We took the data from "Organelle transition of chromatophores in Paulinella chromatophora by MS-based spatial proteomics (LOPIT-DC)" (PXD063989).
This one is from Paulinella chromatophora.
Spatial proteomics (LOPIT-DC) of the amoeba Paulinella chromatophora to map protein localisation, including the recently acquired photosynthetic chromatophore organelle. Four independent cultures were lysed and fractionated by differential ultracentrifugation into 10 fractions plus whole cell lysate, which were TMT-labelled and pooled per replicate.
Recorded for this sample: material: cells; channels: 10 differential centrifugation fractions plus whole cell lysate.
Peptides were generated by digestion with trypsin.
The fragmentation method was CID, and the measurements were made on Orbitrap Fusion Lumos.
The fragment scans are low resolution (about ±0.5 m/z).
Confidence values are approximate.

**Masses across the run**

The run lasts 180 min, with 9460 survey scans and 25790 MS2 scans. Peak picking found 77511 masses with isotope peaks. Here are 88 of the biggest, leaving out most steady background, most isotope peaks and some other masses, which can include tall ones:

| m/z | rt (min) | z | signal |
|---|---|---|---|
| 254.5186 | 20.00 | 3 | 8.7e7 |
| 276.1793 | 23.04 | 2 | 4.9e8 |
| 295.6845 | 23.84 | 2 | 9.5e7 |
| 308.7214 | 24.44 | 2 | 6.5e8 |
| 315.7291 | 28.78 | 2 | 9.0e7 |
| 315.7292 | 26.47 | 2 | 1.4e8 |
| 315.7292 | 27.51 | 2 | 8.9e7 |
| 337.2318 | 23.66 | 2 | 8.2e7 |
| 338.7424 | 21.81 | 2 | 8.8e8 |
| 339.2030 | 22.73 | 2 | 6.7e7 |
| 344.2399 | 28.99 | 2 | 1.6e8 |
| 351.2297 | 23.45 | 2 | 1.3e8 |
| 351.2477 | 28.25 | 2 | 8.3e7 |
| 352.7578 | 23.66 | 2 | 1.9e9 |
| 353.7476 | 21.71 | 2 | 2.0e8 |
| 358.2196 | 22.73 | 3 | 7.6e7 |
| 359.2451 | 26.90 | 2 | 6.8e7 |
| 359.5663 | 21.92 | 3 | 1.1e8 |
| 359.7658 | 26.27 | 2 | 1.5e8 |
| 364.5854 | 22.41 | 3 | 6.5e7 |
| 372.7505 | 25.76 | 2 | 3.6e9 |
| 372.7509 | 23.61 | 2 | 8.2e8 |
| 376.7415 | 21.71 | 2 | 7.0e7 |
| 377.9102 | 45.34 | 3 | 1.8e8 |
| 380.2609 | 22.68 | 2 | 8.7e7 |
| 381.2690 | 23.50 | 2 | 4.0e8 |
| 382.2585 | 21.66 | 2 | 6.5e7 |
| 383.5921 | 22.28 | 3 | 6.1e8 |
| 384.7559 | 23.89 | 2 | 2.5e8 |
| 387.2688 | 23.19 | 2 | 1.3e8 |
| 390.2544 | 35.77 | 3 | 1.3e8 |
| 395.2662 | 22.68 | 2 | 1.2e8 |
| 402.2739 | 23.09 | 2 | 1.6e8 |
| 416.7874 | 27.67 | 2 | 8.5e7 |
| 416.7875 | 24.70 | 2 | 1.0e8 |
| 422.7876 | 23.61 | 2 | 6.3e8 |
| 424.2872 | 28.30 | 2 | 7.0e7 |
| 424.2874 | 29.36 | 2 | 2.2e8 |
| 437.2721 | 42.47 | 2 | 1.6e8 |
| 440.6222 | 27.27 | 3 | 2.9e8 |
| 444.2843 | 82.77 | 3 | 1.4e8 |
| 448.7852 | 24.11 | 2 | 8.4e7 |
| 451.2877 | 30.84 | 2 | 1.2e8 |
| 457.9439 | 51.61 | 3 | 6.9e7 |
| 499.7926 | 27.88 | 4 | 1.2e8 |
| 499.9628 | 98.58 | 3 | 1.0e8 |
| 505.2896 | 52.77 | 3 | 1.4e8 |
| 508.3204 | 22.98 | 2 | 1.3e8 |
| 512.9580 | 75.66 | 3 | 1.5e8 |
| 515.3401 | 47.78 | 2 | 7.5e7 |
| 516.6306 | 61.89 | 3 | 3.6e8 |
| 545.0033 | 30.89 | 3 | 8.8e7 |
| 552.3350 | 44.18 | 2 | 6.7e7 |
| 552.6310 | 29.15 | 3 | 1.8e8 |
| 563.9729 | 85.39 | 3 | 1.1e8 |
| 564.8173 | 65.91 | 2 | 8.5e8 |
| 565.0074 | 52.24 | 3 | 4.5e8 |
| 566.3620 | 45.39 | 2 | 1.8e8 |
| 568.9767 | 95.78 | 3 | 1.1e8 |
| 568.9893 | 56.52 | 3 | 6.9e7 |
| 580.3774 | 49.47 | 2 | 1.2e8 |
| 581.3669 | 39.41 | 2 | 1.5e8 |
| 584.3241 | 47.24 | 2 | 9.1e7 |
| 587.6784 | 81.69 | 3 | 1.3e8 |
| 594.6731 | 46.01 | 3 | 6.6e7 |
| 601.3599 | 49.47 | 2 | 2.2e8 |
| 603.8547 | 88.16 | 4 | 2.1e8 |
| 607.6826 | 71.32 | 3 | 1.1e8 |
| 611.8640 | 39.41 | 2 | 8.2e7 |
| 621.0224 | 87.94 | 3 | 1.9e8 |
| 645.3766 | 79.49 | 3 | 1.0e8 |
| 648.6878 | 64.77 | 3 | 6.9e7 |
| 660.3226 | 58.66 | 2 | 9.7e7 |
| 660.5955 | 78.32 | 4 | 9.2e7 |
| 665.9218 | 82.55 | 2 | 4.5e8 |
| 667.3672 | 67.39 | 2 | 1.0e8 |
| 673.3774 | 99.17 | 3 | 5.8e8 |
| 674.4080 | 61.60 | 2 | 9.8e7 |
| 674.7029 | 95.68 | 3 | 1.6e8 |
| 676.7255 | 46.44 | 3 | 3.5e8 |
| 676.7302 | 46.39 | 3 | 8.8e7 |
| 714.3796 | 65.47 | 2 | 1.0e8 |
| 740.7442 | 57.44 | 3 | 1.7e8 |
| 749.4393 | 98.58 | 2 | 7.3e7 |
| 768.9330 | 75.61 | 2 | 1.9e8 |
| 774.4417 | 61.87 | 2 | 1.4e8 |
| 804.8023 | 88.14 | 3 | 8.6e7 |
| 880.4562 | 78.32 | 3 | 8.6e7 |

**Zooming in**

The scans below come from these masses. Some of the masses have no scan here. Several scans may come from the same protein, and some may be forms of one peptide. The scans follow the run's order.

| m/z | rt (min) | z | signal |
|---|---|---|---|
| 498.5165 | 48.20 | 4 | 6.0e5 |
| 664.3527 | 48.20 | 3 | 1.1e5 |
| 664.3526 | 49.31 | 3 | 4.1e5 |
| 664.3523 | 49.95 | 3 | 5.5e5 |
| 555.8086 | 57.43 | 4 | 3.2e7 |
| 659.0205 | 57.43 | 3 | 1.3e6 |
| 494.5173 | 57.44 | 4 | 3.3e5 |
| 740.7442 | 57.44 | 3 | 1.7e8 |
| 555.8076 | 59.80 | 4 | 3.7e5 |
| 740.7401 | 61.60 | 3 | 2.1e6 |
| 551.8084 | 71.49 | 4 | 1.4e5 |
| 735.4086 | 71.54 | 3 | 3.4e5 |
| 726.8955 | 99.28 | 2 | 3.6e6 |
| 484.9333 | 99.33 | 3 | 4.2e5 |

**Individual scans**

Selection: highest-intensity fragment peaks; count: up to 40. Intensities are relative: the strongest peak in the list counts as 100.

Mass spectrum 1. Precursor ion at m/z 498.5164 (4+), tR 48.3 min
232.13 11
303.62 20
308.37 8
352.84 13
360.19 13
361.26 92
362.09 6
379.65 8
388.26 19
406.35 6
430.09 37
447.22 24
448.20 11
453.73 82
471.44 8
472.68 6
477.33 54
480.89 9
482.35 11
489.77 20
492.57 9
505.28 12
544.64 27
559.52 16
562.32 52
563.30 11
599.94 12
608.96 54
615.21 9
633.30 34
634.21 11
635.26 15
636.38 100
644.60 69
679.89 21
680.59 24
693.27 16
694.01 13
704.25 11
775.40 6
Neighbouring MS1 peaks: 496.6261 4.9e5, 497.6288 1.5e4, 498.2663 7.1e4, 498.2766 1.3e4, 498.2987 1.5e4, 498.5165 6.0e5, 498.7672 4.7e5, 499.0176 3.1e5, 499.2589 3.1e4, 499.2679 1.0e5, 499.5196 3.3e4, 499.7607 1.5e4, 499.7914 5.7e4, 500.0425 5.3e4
Possible sequences:
1) M[+15.9949]K[+229.1629]TPLTEAVAAADSQGR - very strong
Source protein: Phycocyanin, alpha subunit (cpcA, B1X533, Paulinella chromatophora)
Fragment annotation: 232.13 (y2), 303.62 (b3²⁺), 360.19 (y3), 388.26 (y8²⁺), 447.22 (y4), 477.33 (a2), 505.28 (b2), 559.52 (b8²⁺), 562.32 (y5), 563.30 (y5 M+1), 599.94 (b9-H2O²⁺), 608.96 (b9²⁺), 633.30 (y6), 634.21 (y6 M+1), 644.60 (b10²⁺), 679.89 (b11²⁺), 693.27 (y14²⁺), 704.25 (y7), 775.40 (y8)

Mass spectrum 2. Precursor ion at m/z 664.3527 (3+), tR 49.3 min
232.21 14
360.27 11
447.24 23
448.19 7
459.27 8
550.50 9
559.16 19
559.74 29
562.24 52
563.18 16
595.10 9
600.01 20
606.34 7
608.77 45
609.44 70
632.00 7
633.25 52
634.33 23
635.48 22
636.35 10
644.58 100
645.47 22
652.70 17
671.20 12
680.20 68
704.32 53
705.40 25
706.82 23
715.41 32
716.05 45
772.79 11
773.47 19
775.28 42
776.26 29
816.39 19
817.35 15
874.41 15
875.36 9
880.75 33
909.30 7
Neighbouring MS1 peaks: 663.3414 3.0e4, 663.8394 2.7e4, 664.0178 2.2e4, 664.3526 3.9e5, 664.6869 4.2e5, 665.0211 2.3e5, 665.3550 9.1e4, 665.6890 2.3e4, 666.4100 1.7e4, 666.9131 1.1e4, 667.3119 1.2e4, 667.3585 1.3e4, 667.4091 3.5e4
The same neutral mass as scan 1, at another charge. Shared peaks include scan 1's b11²⁺, y2, y3, y4, y5, y6, y7 and y8.
Possible sequences:
1) M[+15.9949]K[+229.1629]TPLTEAVAAADSQGR - very strong
Source protein: Phycocyanin, alpha subunit (cpcA, B1X533, Paulinella chromatophora)
Fragment annotation: 232.21 (y2), 360.27 (y3), 447.24 (y4), 448.19 (y4 M+1), 459.27 (b6²⁺), 550.50 (b8-H2O²⁺), 559.74 (b8²⁺), 562.24 (y5), 563.18 (y5 M+1), 600.01 (b9-H2O²⁺), 606.34 (b3), 608.77 (b9²⁺), 633.25 (y6), 634.33 (y6 M+1), 644.58 (b10²⁺), 680.20 (b11²⁺), 704.32 (y7), 705.40 (y7 M+1), 715.41 (b12²⁺), 772.79 (b13²⁺), 775.28 (y8), 816.39 (b5 or b14²⁺), 874.41 (y9), 875.36 (y9 M+1), 880.75 (b15²⁺), 909.30 (b16²⁺)

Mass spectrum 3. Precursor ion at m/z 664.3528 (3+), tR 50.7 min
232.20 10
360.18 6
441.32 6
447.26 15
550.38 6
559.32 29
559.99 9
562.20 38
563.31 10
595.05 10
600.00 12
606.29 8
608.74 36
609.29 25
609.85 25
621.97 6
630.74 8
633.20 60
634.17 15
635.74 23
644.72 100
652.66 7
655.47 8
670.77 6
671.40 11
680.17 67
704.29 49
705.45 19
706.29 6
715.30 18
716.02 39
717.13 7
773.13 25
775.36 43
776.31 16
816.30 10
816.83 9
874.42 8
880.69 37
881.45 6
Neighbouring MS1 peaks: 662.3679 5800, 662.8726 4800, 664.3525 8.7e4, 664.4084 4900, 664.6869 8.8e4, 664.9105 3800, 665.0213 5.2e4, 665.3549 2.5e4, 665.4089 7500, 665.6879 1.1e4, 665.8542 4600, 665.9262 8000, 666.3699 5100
Same neutral mass as scan 1, at another charge, but 2 min later. The peaks in common include that scan's b11²⁺, y2, y3, y4, y5, y6, y7 and y8.
Possible sequences:
1) M[+15.9949]K[+229.1629]TPLTEAVAAADSQGR - very strong
Source protein: Phycocyanin, alpha subunit (cpcA, B1X533, Paulinella chromatophora)
Fragment annotation: 232.20 (y2), 360.18 (y3), 447.26 (y4), 550.38 (b8-H2O²⁺), 559.32 (b8²⁺), 562.20 (y5), 563.31 (y5 M+1), 600.00 (b9-H2O²⁺), 606.29 (b3), 608.74 (b9²⁺), 633.20 (y6), 634.17 (y6 M+1), 644.72 (y13²⁺ or b10²⁺), 670.77 (b11-H2O²⁺), 680.17 (b11²⁺), 704.29 (y7), 705.45 (y7 M+1), 715.30 (b12²⁺), 773.13 (b13²⁺), 775.36 (y8), 776.31 (y8 M+1), 816.83 (b14²⁺), 874.42 (y9), 880.69 (b15²⁺)

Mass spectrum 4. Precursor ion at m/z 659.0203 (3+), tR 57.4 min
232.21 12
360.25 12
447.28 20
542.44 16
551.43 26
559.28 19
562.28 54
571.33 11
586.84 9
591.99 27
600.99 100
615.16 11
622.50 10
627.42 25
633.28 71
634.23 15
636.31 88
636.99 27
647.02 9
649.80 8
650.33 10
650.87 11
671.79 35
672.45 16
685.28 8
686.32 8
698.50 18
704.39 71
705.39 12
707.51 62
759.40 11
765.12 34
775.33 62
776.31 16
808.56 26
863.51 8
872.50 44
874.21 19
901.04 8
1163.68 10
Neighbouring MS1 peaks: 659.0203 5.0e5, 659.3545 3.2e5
Compared with scan 2, the neutral mass is about 16.00 Da lighter. Shared peaks include scan 2's y2, y3, y4, y5, y6, y7 and y8. Moved by the same mass, divided by the ion's charge: scan 2's b8²⁺ to 551.43, b9²⁺ to 600.99, b10²⁺ to 636.31, b11²⁺ to 671.79, b12²⁺ to 707.51.
Possible sequences:
1) MK[+229.1629]TPLTEAVAAADSQGR - very strong
Source protein: Phycocyanin, alpha subunit (cpcA, B1X533, Paulinella chromatophora)
Fragment annotation: 232.21 (y2), 360.25 (y3), 447.28 (y4), 542.44 (b8-H2O²⁺), 551.43 (b8²⁺), 562.28 (y5), 591.99 (b9-H2O²⁺), 600.99 (b9²⁺), 627.42 (b10-H2O²⁺), 633.28 (y6), 634.23 (y6 M+1), 636.31 (b10²⁺), 671.79 (b11²⁺), 698.50 (b12-H2O²⁺), 704.39 (y7), 705.39 (y7 M+1), 707.51 (b12²⁺), 765.12 (b13²⁺), 775.33 (y8), 776.31 (y8 M+1), 808.56 (b14²⁺), 863.51 (b15-H2O²⁺), 872.50 (b15²⁺), 901.04 (b16²⁺)

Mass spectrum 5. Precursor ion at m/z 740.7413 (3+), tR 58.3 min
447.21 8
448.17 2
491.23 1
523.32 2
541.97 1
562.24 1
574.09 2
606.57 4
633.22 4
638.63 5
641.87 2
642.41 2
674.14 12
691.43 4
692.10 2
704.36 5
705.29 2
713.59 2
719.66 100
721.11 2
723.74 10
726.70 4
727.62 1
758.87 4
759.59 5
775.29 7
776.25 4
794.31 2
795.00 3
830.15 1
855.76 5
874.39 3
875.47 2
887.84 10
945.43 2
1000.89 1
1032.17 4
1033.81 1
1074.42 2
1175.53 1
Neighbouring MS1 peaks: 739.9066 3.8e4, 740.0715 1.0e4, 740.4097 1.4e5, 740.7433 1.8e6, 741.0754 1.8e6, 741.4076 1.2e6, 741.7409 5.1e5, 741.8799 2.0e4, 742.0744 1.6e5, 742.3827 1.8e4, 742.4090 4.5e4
Against scan 3, the neutral mass is about 229.17 Da heavier. Shared peaks include scan 3's y4, y6, y7, y8 and y9. Shifted by that mass, divided by the ion's charge: that scan's b8²⁺ to 674.14, b9²⁺ to 723.74, b13²⁺ to 887.84.
Possible sequences:
1) [+229.1629]-M[+15.9949]K[+229.1629]TPLTEAVAAADSQGR - very strong
Source protein: Phycocyanin, alpha subunit (cpcA, B1X533, Paulinella chromatophora)
Fragment annotation: 447.21 (y4), 448.17 (y4 M+1), 633.22 (y6), 674.14 (b8²⁺), 704.36 (y7), 705.29 (y7 M+1), 723.74 (b9²⁺), 758.87 (b10²⁺), 775.29 (y8), 776.25 (y8 M+1), 874.39 (y9), 875.47 (y9 M+1), 887.84 (b13²⁺), 945.43 (y10), 1175.53 (y12)

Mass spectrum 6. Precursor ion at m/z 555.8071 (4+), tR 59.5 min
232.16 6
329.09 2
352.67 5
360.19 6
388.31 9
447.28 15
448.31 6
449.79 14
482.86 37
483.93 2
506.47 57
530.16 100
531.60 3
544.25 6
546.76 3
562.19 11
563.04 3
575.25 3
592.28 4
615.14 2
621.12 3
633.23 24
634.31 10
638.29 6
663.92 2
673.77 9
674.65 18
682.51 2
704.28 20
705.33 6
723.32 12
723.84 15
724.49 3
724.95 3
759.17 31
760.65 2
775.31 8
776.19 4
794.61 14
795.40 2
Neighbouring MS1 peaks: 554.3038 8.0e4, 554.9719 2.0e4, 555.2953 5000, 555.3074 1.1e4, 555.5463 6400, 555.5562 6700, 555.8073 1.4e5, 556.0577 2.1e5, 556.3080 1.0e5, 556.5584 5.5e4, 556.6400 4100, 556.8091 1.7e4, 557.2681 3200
Same neutral mass as scan 5, in a different charge state. The peaks in common include that scan's b8²⁺, b9²⁺, b10²⁺, y4, y6, y7 and y8.
Possible sequences:
1) [+229.1629]-M[+15.9949]K[+229.1629]TPLTEAVAAADSQGR - very strong
Source protein: Phycocyanin, alpha subunit (cpcA, B1X533, Paulinella chromatophora)
Fragment annotation: 232.16 (y2), 352.67 (y7²⁺), 360.19 (y3), 388.31 (y8²⁺), 447.28 (y4), 448.31 (y4 M+1), 544.25 (y5-H2O), 562.19 (y5), 563.04 (y5 M+1), 633.23 (y6), 634.31 (y6 M+1), 638.29 (b7²⁺), 673.77 (b8²⁺), 704.28 (y7), 705.33 (y7 M+1), 723.84 (b9²⁺), 759.17 (b10²⁺), 775.31 (y8), 776.19 (y8 M+1), 794.61 (b11²⁺)

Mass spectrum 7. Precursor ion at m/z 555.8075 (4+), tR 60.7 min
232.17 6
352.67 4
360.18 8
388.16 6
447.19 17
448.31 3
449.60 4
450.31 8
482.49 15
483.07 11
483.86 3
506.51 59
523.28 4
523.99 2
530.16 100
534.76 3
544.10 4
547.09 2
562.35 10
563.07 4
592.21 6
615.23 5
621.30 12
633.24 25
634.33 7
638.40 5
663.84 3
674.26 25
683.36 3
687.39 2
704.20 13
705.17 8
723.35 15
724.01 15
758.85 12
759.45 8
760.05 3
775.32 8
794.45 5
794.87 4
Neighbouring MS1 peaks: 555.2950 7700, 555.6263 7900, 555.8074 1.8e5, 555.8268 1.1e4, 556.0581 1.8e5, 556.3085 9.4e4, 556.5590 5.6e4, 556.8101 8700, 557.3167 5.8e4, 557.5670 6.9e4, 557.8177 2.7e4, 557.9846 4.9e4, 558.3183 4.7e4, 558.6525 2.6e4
Same neutral mass as scan 5, in a different charge state, but 2 min later. Recurring here: scan 5's b8²⁺, b9²⁺, b10²⁺, y4, y6, y7 and y8.
Possible sequences:
1) [+229.1629]-M[+15.9949]K[+229.1629]TPLTEAVAAADSQGR - very strong
Source protein: Phycocyanin, alpha subunit (cpcA, B1X533, Paulinella chromatophora)
Fragment annotation: 232.17 (y2), 352.67 (y7²⁺), 360.18 (y3), 388.16 (y8²⁺), 447.19 (y4), 448.31 (y4 M+1), 523.28 (b5²⁺), 562.35 (y5), 615.23 (y6-H2O), 633.24 (y6), 634.33 (y6 M+1), 638.40 (b7²⁺), 674.26 (b8²⁺), 704.20 (y7), 723.35 (b9²⁺), 758.85 (b10²⁺), 775.32 (y8), 794.45 (b11²⁺)

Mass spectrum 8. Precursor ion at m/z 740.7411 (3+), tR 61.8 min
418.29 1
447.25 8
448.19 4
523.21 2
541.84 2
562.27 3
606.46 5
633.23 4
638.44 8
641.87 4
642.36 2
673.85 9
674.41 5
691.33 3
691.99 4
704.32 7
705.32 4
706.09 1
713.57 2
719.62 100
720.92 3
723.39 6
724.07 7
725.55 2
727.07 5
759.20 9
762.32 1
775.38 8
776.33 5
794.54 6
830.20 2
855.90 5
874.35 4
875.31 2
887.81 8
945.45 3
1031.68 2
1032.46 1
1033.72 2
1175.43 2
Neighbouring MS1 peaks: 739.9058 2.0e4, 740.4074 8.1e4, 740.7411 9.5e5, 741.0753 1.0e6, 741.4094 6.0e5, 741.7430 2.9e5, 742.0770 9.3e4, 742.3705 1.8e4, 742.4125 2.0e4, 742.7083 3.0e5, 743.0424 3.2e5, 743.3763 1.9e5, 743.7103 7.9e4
Same neutral mass as scan 7, at another charge. The peaks in common include that scan's b9²⁺, b10²⁺, b11²⁺, y4, y5, y6, y7 and y8.
Possible sequences:
1) [+229.1629]-M[+15.9949]K[+229.1629]TPLTEAVAAADSQGR - very strong
Source protein: Phycocyanin, alpha subunit (cpcA, B1X533, Paulinella chromatophora)
Fragment annotation: 447.25 (y4), 562.27 (y5), 633.23 (y6), 638.44 (b7²⁺), 673.85 (b8²⁺), 704.32 (y7), 705.32 (y7 M+1), 723.39 (b9²⁺), 759.20 (b10²⁺), 775.38 (y8), 776.33 (y8 M+1), 794.54 (b11²⁺), 874.35 (y9), 875.31 (y9 M+1), 945.45 (y10)

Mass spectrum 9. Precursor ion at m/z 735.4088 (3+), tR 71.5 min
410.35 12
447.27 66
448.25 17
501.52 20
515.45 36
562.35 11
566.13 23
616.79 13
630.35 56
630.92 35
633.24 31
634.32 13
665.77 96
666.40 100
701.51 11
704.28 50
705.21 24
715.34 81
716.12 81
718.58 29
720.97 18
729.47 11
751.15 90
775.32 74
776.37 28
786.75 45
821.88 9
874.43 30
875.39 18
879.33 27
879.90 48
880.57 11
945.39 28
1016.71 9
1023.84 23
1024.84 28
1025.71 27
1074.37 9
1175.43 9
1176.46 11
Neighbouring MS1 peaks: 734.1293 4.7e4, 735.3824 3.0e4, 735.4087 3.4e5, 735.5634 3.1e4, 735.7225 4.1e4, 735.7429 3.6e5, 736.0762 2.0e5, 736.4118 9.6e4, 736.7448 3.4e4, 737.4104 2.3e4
Relative to scan 4, the neutral mass is about 229.17 Da heavier. Shared peaks include that scan's y4, y5, y6, y7 and y8. Moved by the same mass, divided by the ion's charge: that scan's b8²⁺ to 665.77, b9²⁺ to 715.34, b10²⁺ to 751.15, b11²⁺ to 786.75, b12²⁺ to 821.88.
Possible sequences:
1) [+229.1629]-MK[+229.1629]TPLTEAVAAADSQGR - very strong
Source protein: Phycocyanin, alpha subunit (cpcA, B1X533, Paulinella chromatophora)
Fragment annotation: 410.35 (b3²⁺), 447.27 (y4), 448.25 (y4 M+1), 515.45 (b5²⁺), 562.35 (y5), 566.13 (b6²⁺), 630.35 (b7²⁺), 633.24 (y6), 634.32 (y6 M+1), 665.77 (b8²⁺), 704.28 (y7), 705.21 (y7 M+1), 715.34 (b9²⁺), 729.47 (parent-H2O³⁺), 751.15 (b10²⁺), 775.32 (y8), 776.37 (y8 M+1), 786.75 (b11²⁺), 821.88 (b12²⁺), 874.43 (y9), 875.39 (y9 M+1), 879.90 (b13²⁺), 945.39 (y10), 1074.37 (y11), 1175.43 (y12)

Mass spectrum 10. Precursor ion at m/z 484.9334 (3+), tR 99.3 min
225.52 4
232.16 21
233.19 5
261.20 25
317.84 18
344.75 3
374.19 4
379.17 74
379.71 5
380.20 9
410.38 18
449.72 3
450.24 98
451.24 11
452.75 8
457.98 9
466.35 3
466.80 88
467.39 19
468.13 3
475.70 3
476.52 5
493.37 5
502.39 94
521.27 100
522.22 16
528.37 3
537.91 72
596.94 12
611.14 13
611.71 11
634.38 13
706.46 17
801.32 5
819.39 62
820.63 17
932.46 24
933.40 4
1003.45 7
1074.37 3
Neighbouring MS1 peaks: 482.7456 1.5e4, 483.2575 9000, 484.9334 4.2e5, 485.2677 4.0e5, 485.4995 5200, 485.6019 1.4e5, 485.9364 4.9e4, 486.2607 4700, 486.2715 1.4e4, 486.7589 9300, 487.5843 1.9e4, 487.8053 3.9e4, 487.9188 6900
Possible sequences:
1) FLSQTELIAAFGR - very strong
Source protein: Phycocyanin, alpha subunit (cpcA, B1X533, Paulinella chromatophora)
Fragment annotation: 225.52 (y4²⁺), 232.16 (y2), 261.20 (b2 or y5²⁺), 317.84 (y6²⁺), 344.75 (b6-H2O²⁺), 374.19 (y7²⁺), 379.17 (y3), 410.38 (b7²⁺), 450.24 (y4), 451.24 (y4 M+1), 457.98 (b8-H2O²⁺), 466.80 (b8²⁺), 493.37 (b9-H2O²⁺), 502.39 (b9²⁺), 521.27 (y5), 522.22 (y5 M+1), 537.91 (b10²⁺), 596.94 (y11²⁺), 611.14 (b11²⁺), 634.38 (y6), 706.46 (b6), 801.32 (b7-H2O), 819.39 (b7), 932.46 (b8), 933.40 (b8 M+1), 1003.45 (b9)

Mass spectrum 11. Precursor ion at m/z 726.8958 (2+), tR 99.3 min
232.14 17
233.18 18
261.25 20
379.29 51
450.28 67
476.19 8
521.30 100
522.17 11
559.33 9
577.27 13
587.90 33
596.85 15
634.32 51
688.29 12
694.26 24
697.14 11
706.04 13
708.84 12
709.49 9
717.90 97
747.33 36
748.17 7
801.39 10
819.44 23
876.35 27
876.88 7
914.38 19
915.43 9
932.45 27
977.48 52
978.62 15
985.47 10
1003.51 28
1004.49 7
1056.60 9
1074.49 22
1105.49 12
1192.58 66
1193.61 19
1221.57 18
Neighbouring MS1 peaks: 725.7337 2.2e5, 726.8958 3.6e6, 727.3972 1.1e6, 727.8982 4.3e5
Same neutral mass as scan 10, in a different charge state and at about the same time. Recurring here: that scan's b8, b9, y2, y3, y4, y5, y6 and y11²⁺.
Possible sequences:
1) FLSQTELIAAFGR - very strong
Source protein: Phycocyanin, alpha subunit (cpcA, B1X533, Paulinella chromatophora)
Fragment annotation: 232.14 (y2), 233.18 (a2), 261.25 (b2), 379.29 (y3), 450.28 (y4), 476.19 (b4), 521.30 (y5), 522.17 (y5 M+1), 559.33 (b5-H2O), 577.27 (b5), 587.90 (y11-H2O²⁺), 596.85 (y11²⁺), 634.32 (y6), 688.29 (b6-H2O), 717.90 (parent-H2O²⁺), 747.33 (y7), 748.17 (y7 M+1), 801.39 (b7-H2O), 819.44 (b7), 876.35 (y8), 914.38 (b8-H2O), 932.45 (b8), 977.48 (y9), 978.62 (y9 M+1), 985.47 (b9-H2O), 1003.51 (b9), 1004.49 (b9 M+1), 1056.60 (b10-H2O), 1074.49 (b10), 1105.49 (y10), 1192.58 (y11), 1193.61 (y11 M+1), 1221.57 (b11)

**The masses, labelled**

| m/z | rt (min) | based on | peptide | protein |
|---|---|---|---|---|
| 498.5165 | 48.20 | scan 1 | M[+15.9949]K[+229.1629]TPLTEAVAAADSQGR | cpcA |
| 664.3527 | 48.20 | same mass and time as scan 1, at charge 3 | M[+15.9949]K[+229.1629]TPLTEAVAAADSQGR | cpcA |
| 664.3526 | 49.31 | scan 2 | M[+15.9949]K[+229.1629]TPLTEAVAAADSQGR | cpcA |
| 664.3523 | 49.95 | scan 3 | M[+15.9949]K[+229.1629]TPLTEAVAAADSQGR | cpcA |
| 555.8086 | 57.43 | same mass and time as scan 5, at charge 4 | [+229.1629]-M[+15.9949]K[+229.1629]TPLTEAVAAADSQGR | cpcA |
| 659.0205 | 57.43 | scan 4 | MK[+229.1629]TPLTEAVAAADSQGR | cpcA |
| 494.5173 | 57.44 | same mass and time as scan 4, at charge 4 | MK[+229.1629]TPLTEAVAAADSQGR | cpcA |
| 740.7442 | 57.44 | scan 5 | [+229.1629]-M[+15.9949]K[+229.1629]TPLTEAVAAADSQGR | cpcA |
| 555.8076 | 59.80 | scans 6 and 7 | [+229.1629]-M[+15.9949]K[+229.1629]TPLTEAVAAADSQGR | cpcA |
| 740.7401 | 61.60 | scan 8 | [+229.1629]-M[+15.9949]K[+229.1629]TPLTEAVAAADSQGR | cpcA |
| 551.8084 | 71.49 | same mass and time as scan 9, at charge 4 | [+229.1629]-MK[+229.1629]TPLTEAVAAADSQGR | cpcA |
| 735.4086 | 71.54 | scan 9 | [+229.1629]-MK[+229.1629]TPLTEAVAAADSQGR | cpcA |
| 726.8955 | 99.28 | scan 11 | FLSQTELIAAFGR | cpcA |
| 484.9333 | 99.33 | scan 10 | FLSQTELIAAFGR | cpcA |

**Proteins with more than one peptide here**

- Scans 1, 2, 3, 4, 5, 6, 7, 8, 9, 10 and 11: 2 peptides of Phycocyanin, alpha subunit (cpcA, B1X533, Paulinella chromatophora). These scans cover residues 1-30 of its 162 residues.